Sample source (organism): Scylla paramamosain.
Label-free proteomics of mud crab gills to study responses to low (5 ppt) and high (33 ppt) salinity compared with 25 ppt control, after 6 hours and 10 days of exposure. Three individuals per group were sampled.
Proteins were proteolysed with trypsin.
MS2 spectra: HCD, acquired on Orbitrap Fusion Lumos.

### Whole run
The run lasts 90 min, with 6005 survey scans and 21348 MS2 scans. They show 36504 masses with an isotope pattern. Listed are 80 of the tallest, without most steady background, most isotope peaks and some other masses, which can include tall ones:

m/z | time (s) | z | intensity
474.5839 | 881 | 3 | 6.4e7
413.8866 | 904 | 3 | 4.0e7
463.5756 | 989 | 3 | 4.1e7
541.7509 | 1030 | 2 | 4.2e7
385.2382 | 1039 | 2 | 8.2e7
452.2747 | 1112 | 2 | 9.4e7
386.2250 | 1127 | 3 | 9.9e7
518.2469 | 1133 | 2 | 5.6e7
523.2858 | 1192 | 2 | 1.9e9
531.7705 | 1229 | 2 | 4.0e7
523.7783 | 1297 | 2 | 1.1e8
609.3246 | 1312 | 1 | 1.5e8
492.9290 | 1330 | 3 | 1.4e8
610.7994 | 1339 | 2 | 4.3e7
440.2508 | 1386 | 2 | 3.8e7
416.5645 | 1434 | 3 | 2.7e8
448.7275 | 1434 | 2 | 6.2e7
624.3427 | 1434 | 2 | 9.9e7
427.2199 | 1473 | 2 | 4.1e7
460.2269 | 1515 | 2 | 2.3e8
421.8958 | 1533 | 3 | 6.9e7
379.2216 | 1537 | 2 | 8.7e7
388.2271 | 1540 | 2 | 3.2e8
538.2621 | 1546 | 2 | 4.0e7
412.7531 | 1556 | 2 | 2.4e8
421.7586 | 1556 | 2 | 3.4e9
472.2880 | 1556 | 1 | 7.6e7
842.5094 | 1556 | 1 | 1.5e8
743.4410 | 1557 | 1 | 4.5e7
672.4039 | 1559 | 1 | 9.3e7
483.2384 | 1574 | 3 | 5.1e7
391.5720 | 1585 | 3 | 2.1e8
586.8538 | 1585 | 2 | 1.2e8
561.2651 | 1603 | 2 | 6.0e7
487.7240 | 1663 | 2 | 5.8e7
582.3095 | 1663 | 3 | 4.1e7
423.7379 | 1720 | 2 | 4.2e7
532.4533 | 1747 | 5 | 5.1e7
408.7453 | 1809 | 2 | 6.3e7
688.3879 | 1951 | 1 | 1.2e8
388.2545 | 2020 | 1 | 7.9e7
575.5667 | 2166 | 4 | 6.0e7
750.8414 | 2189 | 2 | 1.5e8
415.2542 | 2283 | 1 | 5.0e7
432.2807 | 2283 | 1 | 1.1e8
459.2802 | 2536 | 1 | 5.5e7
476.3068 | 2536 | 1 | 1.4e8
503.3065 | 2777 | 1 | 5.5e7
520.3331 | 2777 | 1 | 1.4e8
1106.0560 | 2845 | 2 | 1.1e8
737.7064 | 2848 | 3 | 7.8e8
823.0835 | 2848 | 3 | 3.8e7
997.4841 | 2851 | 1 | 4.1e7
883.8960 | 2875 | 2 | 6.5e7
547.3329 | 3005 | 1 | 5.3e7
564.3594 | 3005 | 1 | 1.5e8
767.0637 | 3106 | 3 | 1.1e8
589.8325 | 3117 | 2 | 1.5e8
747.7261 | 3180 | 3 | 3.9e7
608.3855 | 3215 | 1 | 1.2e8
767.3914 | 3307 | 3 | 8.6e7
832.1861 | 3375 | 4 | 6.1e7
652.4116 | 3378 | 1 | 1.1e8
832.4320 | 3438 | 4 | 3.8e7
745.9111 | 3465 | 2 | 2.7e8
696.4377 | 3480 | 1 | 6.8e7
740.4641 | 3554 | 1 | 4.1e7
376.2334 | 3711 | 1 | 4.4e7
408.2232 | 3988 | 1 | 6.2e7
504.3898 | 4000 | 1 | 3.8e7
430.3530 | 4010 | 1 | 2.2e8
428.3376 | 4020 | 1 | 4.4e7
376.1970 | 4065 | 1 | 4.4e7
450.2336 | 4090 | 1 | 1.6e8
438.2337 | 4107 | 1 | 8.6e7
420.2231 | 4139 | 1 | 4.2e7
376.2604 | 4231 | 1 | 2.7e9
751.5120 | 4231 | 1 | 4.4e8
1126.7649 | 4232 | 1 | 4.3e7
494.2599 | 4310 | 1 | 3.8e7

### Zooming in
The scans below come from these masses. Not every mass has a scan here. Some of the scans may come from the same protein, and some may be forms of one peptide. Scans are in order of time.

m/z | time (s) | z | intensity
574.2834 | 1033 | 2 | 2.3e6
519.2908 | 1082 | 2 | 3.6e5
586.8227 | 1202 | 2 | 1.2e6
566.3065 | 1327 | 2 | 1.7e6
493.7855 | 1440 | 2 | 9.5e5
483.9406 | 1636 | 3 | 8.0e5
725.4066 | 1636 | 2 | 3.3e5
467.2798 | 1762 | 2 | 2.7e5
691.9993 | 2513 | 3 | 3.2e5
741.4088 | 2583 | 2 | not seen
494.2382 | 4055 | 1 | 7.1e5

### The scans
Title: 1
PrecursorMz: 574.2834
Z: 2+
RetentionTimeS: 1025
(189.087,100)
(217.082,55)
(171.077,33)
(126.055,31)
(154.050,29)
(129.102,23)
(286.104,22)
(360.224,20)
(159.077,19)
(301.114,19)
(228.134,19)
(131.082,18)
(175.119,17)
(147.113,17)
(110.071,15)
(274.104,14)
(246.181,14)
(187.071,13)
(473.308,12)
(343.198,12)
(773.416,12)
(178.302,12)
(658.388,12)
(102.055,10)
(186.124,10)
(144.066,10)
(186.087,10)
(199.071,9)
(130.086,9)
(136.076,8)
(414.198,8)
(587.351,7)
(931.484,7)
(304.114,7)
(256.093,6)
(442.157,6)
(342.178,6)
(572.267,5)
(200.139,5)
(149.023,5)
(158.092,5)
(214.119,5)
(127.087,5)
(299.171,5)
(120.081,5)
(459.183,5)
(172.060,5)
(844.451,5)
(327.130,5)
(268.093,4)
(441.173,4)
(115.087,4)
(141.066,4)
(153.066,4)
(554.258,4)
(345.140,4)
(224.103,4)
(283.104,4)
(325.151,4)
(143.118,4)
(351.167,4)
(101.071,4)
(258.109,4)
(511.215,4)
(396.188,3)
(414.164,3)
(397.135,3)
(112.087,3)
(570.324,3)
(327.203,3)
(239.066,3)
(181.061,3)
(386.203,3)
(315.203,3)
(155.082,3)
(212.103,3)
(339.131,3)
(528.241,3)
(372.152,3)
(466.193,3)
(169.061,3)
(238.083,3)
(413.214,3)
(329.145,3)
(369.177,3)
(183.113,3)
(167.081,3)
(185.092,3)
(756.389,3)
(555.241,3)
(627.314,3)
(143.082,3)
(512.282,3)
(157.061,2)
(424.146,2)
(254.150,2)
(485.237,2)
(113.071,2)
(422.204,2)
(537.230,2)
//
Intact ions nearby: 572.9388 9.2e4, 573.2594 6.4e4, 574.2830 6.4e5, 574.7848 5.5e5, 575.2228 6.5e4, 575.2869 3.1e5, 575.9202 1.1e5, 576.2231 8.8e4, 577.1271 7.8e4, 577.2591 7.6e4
Ions assigned:
189.087	a2
217.082	b2
129.102	y1-H2O
286.104	b3-H2O
360.224	y3
301.114	DAN internal
147.113	y1
274.104	SAD internal
246.181	y2
473.308	y4
343.198	y3-NH3
773.416	y7
658.388	y6
102.055	imm. E
199.071	b2-H2O
130.086	y1-NH3
414.198	DANL internal
587.351	y5
931.484	y9
304.114	b3
256.093	SAD-H2O internal
342.178	NLN internal
299.171	ANL internal
844.451	y8
345.140	SADA internal
258.109	ADA internal
570.324	y5-NH3
327.203	LNV internal
372.152	ADAN internal
413.214	ANLN internal
756.389	y7-NH3
Best match: SESADANLNVK (0.99)

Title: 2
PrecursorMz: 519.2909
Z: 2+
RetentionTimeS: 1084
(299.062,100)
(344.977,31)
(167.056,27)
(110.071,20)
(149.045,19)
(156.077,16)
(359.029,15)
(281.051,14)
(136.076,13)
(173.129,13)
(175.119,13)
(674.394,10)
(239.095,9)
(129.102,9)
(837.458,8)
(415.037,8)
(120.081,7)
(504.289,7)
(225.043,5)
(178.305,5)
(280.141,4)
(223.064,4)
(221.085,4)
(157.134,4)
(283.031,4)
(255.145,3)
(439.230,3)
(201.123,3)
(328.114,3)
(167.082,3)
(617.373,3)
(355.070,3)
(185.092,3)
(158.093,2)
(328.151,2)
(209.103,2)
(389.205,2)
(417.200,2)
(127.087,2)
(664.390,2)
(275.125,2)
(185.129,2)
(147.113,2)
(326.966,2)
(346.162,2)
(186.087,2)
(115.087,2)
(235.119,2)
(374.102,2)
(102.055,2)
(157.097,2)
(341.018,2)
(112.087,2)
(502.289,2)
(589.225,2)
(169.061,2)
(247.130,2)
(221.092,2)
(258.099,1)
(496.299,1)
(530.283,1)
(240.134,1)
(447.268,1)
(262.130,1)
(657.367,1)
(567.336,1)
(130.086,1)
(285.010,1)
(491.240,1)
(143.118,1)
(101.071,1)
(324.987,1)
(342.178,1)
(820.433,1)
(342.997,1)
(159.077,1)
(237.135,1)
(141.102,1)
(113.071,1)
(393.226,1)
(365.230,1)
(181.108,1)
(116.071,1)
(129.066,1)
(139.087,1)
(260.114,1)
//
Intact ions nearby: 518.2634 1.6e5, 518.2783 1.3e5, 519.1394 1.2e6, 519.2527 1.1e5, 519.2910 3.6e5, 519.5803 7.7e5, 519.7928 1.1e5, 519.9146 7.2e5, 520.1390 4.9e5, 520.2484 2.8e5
Ions assigned:
136.076	imm. Y
173.129	a2
175.119	y1
674.394	y7
837.458	y8
504.289	y5
201.123	b2
617.373	y6
158.093	y1-NH3
112.087	imm. R-NH3
447.268	y4
657.367	y7-NH3
820.433	y8-NH3
Best match: SLYGLGGSKR (0.99)

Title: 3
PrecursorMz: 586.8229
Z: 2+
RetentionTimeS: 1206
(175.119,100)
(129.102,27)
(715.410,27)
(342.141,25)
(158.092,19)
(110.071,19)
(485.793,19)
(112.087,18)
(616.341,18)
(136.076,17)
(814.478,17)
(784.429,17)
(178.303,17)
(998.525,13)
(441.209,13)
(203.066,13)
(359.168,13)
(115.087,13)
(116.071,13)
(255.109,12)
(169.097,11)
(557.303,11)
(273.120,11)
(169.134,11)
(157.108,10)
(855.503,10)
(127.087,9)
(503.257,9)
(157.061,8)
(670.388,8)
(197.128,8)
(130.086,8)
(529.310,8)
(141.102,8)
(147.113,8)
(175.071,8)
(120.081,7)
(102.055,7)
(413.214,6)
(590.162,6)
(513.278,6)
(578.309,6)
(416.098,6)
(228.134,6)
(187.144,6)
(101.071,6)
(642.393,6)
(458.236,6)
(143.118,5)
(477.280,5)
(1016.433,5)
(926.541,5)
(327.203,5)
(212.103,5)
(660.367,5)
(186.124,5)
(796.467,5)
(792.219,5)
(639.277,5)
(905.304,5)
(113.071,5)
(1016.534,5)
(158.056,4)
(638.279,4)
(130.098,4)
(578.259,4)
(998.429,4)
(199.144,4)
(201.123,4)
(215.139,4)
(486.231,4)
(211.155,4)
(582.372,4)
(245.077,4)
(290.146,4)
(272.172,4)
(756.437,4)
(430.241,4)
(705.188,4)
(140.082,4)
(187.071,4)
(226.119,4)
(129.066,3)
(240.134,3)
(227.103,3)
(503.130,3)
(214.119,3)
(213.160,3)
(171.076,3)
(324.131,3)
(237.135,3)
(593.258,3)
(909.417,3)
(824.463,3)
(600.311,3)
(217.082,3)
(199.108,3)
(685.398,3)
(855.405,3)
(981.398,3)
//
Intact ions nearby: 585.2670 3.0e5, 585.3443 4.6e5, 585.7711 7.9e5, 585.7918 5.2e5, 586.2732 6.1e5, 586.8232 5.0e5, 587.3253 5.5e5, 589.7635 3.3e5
Ions assigned:
175.119	y1
158.092	y1-NH3
112.087	imm. R-NH3
998.525	b9
157.108	y1-H2O
102.055	imm. E
513.278	b4
578.309	precursor-NH3 2+
101.071	imm. Q
660.367	y6
1016.534	y9
600.311	b5
Best match: RQLDSIVGER (0.40)

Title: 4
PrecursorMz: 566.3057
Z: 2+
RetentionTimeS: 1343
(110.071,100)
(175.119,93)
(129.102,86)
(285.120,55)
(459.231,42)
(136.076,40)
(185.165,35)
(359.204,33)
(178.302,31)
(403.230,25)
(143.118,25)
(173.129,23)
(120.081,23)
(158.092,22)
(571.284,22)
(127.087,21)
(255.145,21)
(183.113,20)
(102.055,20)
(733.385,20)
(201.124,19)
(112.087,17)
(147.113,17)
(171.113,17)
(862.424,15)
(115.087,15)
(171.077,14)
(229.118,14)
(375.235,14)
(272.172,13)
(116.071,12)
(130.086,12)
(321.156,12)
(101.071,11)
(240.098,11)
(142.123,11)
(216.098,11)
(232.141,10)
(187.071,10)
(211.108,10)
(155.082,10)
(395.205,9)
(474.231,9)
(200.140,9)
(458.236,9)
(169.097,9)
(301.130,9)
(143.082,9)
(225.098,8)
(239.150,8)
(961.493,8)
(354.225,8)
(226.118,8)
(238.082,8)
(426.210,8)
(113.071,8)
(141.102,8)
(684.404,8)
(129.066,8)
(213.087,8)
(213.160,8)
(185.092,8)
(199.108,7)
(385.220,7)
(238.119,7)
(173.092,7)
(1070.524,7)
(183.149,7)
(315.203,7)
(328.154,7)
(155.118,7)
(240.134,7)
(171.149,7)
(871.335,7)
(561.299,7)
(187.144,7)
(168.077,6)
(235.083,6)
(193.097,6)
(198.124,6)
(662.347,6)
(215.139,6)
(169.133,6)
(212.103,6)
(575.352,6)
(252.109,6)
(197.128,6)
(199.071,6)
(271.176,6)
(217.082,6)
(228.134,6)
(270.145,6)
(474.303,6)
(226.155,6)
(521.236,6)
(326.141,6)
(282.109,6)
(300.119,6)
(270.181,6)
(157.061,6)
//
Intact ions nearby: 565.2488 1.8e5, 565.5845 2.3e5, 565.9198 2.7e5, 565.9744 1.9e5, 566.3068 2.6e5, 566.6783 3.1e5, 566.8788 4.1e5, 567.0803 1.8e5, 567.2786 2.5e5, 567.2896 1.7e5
Ions assigned:
175.119	y1
143.118	a2
158.092	y1-NH3
102.055	imm. E
733.385	y7
112.087	imm. R-NH3
171.113	b2
862.424	y8
375.235	y3
961.493	y9
561.299	y5
662.347	y6
271.176	y2-NH3
270.181	b3
Best match: AVVEATGESLR (0.99)
Another precursor seems to contribute: LVEGVKGTINNPDSPR (3+, m/z 565.97): b2 213.160, y2 272.172, y3 359.204, y4 474.231, y5 571.284, y10 1070.524

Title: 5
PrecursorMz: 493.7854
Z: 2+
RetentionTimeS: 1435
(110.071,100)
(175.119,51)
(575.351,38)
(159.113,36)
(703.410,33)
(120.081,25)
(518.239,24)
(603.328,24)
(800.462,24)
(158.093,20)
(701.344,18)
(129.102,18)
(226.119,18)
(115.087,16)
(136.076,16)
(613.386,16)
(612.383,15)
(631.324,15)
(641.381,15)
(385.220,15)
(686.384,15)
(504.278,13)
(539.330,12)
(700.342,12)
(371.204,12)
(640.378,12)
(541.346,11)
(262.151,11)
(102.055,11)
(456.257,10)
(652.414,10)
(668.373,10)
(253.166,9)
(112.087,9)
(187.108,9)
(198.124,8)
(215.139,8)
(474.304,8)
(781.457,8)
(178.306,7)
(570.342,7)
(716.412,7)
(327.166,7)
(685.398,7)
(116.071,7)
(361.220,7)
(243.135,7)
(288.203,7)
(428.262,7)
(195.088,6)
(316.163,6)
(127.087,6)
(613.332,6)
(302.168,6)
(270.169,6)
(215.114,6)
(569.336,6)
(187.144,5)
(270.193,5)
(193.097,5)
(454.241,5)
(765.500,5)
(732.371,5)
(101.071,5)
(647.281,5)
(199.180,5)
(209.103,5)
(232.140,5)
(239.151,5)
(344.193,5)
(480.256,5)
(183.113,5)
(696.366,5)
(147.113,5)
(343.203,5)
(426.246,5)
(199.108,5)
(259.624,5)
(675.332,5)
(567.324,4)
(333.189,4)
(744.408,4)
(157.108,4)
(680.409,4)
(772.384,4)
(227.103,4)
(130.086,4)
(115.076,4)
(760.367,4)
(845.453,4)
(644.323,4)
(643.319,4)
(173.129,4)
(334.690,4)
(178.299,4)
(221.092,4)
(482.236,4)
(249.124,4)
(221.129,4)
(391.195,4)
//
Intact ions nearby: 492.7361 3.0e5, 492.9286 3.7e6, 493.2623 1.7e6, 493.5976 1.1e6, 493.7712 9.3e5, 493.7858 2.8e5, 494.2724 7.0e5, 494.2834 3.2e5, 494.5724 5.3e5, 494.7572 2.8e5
Ions assigned:
175.119	y1
575.351	y5
159.113	a2
703.410	y6
800.462	y7
158.093	y1-NH3
686.384	y6-NH3
112.087	imm. R-NH3
187.108	b2
474.304	y4
327.166	PQT internal
685.398	y6-H2O
361.220	y3
101.071	imm. Q
344.193	y3-NH3
157.108	y1-H2O
Best match: SVPQTLSVR (0.99)
Another precursor seems to contribute: IRDAIAHGYFTGR (3+, m/z 492.93): y2 232.140, b2 270.193, y3 333.189, b3 385.220, b4 456.257, y4 480.256, b6 640.378, y5 643.319, y6 700.342

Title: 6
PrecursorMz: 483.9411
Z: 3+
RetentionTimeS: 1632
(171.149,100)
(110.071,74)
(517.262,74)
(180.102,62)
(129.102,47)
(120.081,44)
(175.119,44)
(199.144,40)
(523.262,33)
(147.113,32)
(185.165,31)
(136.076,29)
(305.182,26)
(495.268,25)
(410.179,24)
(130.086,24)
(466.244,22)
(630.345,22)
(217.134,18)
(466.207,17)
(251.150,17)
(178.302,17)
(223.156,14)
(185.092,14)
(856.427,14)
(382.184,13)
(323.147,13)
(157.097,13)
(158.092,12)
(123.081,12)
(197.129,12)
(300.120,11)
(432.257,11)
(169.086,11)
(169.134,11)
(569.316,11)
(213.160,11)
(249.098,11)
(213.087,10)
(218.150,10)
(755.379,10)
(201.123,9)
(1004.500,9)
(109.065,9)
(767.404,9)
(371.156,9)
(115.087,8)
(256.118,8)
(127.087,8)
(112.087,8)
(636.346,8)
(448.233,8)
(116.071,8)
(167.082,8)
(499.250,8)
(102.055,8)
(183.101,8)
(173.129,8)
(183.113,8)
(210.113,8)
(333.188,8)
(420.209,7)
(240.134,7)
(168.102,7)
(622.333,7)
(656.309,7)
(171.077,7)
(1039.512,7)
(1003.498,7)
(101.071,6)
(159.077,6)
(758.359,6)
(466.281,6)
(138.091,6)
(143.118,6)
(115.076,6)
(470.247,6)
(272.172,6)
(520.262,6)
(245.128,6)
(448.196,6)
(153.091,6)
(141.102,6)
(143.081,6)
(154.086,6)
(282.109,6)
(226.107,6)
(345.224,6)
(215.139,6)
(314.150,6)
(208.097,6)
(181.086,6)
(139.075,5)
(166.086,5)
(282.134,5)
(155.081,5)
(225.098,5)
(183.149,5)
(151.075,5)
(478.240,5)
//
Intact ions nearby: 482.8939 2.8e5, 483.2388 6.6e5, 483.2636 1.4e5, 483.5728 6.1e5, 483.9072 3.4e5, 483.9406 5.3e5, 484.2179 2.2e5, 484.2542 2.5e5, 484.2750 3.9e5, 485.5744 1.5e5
Ions assigned:
171.149	a2
110.071	imm. H
517.262	y5
129.102	y1-H2O
199.144	b2
147.113	y1
305.182	y3
410.179	SGQH internal
130.086	y1-NH3
630.345	y6
323.147	GQH internal
300.120	PDS internal
218.150	y2
201.123	y2-NH3
767.404	y7
371.156	PDSA internal
448.233	y8 2+
499.250	y5-H2O
420.209	y4
1039.512	y10
101.071	imm. Q
520.262	y10 2+
282.109	PDS-H2O internal
Best match: VVVLSGQHLPDSAK (0.99)

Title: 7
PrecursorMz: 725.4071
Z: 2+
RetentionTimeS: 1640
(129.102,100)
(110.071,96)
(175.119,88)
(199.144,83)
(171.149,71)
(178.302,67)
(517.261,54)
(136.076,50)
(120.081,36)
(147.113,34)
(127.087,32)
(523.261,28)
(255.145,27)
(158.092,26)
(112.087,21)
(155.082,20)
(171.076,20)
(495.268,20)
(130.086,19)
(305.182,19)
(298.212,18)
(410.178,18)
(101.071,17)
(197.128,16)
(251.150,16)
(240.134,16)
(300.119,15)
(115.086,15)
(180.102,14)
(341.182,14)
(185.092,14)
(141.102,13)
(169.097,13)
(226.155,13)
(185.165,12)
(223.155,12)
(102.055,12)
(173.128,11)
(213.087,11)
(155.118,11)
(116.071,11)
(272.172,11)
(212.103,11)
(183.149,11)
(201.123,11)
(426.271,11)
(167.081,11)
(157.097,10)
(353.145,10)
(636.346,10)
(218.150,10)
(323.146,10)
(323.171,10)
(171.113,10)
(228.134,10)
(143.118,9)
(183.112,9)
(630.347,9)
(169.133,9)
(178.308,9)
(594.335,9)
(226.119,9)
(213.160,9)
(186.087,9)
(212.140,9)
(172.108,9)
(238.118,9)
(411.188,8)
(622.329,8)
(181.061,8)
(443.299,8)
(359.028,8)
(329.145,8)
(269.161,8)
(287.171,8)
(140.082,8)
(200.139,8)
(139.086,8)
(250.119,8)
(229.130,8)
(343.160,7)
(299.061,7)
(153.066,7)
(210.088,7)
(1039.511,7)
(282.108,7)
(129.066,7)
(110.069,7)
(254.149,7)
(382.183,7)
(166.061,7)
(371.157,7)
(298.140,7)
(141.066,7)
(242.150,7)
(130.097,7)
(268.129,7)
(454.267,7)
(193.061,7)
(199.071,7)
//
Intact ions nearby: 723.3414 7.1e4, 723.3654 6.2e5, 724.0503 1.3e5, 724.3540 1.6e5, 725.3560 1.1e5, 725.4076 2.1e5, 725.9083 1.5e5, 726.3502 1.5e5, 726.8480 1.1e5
Same neutral mass as scan 6, in a different charge state and at about the same time. The peaks in common include that scan's b2, y1, y2, y3, y5, y6 and y10.
Ions assigned:
129.102	y1-H2O
110.071	imm. H
199.144	b2
171.149	a2
517.261	y5
147.113	y1
130.086	y1-NH3
305.182	y3
298.212	b3
410.178	SGQH internal
101.071	imm. Q
300.119	PDS internal
201.123	y2-NH3
218.150	y2
323.146	GQH internal
630.347	y6
287.171	y3-H2O
200.139	y2-H2O
1039.511	y10
282.108	PDS-H2O internal
371.157	PDSA internal
Best match: VVVLSGQHLPDSAK (0.99)

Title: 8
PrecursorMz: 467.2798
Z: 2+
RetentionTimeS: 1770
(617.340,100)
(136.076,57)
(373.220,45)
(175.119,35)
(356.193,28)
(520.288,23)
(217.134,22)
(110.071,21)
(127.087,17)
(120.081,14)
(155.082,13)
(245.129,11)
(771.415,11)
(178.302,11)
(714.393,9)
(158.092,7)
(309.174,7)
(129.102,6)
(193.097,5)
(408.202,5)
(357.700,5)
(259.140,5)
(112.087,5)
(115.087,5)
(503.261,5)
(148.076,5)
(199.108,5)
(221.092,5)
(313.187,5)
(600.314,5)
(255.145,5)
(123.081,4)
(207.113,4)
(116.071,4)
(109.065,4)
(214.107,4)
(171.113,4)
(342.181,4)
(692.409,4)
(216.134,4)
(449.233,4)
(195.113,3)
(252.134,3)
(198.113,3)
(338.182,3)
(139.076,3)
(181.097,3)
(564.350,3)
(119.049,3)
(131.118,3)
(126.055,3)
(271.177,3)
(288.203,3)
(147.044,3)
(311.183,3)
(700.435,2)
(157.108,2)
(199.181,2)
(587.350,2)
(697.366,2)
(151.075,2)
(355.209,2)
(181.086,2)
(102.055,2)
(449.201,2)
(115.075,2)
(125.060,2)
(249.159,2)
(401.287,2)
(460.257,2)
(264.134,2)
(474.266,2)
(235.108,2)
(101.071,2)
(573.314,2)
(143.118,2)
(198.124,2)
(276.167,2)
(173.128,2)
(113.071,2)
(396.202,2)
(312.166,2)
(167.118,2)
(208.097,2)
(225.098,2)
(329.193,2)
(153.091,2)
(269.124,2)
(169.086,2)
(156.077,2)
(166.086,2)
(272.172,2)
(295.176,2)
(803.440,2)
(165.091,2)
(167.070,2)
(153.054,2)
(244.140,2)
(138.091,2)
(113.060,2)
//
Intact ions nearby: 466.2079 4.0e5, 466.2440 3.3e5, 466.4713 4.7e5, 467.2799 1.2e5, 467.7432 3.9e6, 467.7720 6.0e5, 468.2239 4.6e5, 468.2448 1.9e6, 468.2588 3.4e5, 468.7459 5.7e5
Ions assigned:
136.076	imm. Y
175.119	y1
158.092	y1-NH3
112.087	imm. R-NH3
692.409	y5
564.350	y4
271.177	y2-NH3
288.203	y2
157.108	y1-H2O
401.287	y3
101.071	imm. Q
803.440	y6-NH3
Best match: IQQYLLR (0.75)
Another precursor seems to contribute: YGPPFPTR (2+, m/z 467.74): b2 221.092, y2 276.167, y3 373.220, y4 520.288, y5 617.340, y6 714.393, y7 771.415

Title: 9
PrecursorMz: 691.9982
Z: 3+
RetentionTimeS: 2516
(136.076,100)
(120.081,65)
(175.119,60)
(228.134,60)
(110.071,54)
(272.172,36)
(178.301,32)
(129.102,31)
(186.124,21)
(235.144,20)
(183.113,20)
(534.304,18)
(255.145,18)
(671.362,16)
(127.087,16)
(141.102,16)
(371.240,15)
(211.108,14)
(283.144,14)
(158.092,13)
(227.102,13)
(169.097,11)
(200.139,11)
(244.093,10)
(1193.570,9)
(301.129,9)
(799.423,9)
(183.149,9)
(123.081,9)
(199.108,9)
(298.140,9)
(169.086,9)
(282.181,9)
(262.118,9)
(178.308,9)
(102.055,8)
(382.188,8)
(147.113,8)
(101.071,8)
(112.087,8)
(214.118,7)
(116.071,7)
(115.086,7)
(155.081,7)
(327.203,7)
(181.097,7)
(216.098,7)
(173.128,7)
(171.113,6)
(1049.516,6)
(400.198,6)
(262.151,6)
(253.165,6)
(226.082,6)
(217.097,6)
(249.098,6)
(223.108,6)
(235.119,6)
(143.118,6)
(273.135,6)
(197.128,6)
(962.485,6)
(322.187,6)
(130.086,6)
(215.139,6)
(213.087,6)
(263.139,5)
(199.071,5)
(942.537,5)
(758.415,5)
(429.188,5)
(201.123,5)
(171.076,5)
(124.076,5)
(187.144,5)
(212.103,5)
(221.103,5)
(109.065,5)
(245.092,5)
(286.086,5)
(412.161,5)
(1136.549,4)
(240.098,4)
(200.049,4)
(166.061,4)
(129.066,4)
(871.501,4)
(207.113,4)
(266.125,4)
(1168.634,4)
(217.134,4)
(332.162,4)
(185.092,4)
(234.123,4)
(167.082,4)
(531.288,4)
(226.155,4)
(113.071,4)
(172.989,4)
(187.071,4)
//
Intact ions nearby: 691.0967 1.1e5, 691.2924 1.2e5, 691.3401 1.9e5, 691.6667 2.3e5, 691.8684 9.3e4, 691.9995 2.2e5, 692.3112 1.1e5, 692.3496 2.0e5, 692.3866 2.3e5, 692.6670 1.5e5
Ions assigned:
136.076	imm. Y
120.081	imm. F
175.119	y1
228.134	b2
110.071	imm. H
272.172	y2
186.124	y3 2+
235.144	VY-CO internal
534.304	y4
255.145	y2-NH3
671.362	y5
371.240	y3
211.108	b2-NH3
158.092	y1-NH3
200.139	a2
244.093	NE internal
1193.570	y10
301.129	HY internal
799.423	y6
262.118	FN internal
102.055	imm. E
101.071	imm. Q
112.087	imm. R-NH3
214.118	NV internal
327.203	b3
216.098	NE-CO internal
1049.516	y8
400.198	HYV internal
226.082	NE-H2O internal
273.135	HY-CO internal
197.128	VP internal
962.485	y7
263.139	VY internal
429.188	YQH internal
1136.549	y9
266.125	QH internal
234.123	FN-CO internal
187.071	EG internal
Best match: INVYFNEGSSYQHYVPR via the M+1 peak (0.95) or INVYFN(+0.98)EGSSYQHYVPR (0.05)
A deamidated peptide is hard to tell from a heavier isotope of the unmodified one.

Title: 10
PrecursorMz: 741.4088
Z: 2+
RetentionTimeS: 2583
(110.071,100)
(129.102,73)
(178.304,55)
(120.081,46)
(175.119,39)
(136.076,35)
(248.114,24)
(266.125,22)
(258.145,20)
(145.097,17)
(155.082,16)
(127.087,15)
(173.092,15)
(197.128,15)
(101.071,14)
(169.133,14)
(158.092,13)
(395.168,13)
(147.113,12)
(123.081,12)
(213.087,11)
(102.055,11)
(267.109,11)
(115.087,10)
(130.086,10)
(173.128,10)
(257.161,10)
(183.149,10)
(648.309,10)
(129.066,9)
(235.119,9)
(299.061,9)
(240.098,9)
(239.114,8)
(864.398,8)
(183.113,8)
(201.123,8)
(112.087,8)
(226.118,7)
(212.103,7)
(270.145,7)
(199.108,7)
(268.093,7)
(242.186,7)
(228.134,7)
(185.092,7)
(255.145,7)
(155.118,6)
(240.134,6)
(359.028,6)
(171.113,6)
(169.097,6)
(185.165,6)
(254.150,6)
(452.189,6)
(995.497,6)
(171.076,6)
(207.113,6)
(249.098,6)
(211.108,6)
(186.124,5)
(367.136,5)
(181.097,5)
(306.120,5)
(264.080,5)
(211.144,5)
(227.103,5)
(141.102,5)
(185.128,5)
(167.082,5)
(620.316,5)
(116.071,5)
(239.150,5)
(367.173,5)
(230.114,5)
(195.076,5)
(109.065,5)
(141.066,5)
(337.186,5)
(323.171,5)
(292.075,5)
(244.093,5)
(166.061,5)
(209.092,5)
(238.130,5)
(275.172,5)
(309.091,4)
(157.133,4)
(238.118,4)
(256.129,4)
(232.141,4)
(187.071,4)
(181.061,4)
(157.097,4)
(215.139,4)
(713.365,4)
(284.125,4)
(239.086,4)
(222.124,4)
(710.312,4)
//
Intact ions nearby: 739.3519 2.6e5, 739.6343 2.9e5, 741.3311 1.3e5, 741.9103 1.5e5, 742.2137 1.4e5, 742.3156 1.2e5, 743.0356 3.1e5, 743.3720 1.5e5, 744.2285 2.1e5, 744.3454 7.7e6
Ions assigned:
110.071	imm. H
129.102	y1-H2O
120.081	imm. F
248.114	b3-H2O
266.125	b3
258.145	y2-NH3
101.071	a2
395.168	b4
147.113	y1
102.055	imm. E
130.086	y1-NH3
257.161	y2-H2O
648.309	b7
129.066	b2
864.398	b9-H2O
254.150	GPV internal
452.189	b5
995.497	b10
620.316	a7
367.173	a4
238.130	a3
275.172	y2
284.125	EGP internal
Best match: GAHEGPVFSILVQK (0.99)

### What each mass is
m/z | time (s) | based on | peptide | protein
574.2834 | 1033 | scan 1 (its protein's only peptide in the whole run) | SESADANLNVK | Uncharacterized protein (A0AAW0SIV2) (rests on one peptide)
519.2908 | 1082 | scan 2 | SLYGLGGSKR | KRT6A of Homo sapiens (or a close relative), a contaminant
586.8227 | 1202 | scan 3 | RQLDSIVGER (only a guess) | KRT6A of Homo sapiens (or a close relative), a contaminant, if the peptide is right
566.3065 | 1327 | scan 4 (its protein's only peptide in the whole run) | AVVEATGESLR | Apoptosis-inducing factor 1, mitochondrial (A0AAW0V5Z0) (rests on one peptide)
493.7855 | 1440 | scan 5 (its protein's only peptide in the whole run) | SVPQTLSVR | Integrin alpha-2 domain-containing protein (A0AAW0TFX0) (rests on one peptide)
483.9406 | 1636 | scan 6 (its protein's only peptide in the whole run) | VVVLSGQHLPDSAK | Phosphoinositide phospholipase C (A0AAW0SVM2) (rests on one peptide)
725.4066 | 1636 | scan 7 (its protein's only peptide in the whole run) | VVVLSGQHLPDSAK | Phosphoinositide phospholipase C (A0AAW0SVM2) (rests on one peptide)
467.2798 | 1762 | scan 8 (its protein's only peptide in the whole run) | IQQYLLR (uncertain) | Glycine--tRNA ligase (A0AAW0U6R5), if the peptide is right (rests on one peptide)
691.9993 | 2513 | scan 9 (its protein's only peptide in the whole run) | INVYFNEGSSYQHYVPR via the M+1 peak | Tubulin beta chain (A0AAW0UBF6) (rests on one peptide)
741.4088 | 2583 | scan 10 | GAHEGPVFSILVQK | Echinoderm microtubule-associated protein-like 2 (A0AAW0T9S6)
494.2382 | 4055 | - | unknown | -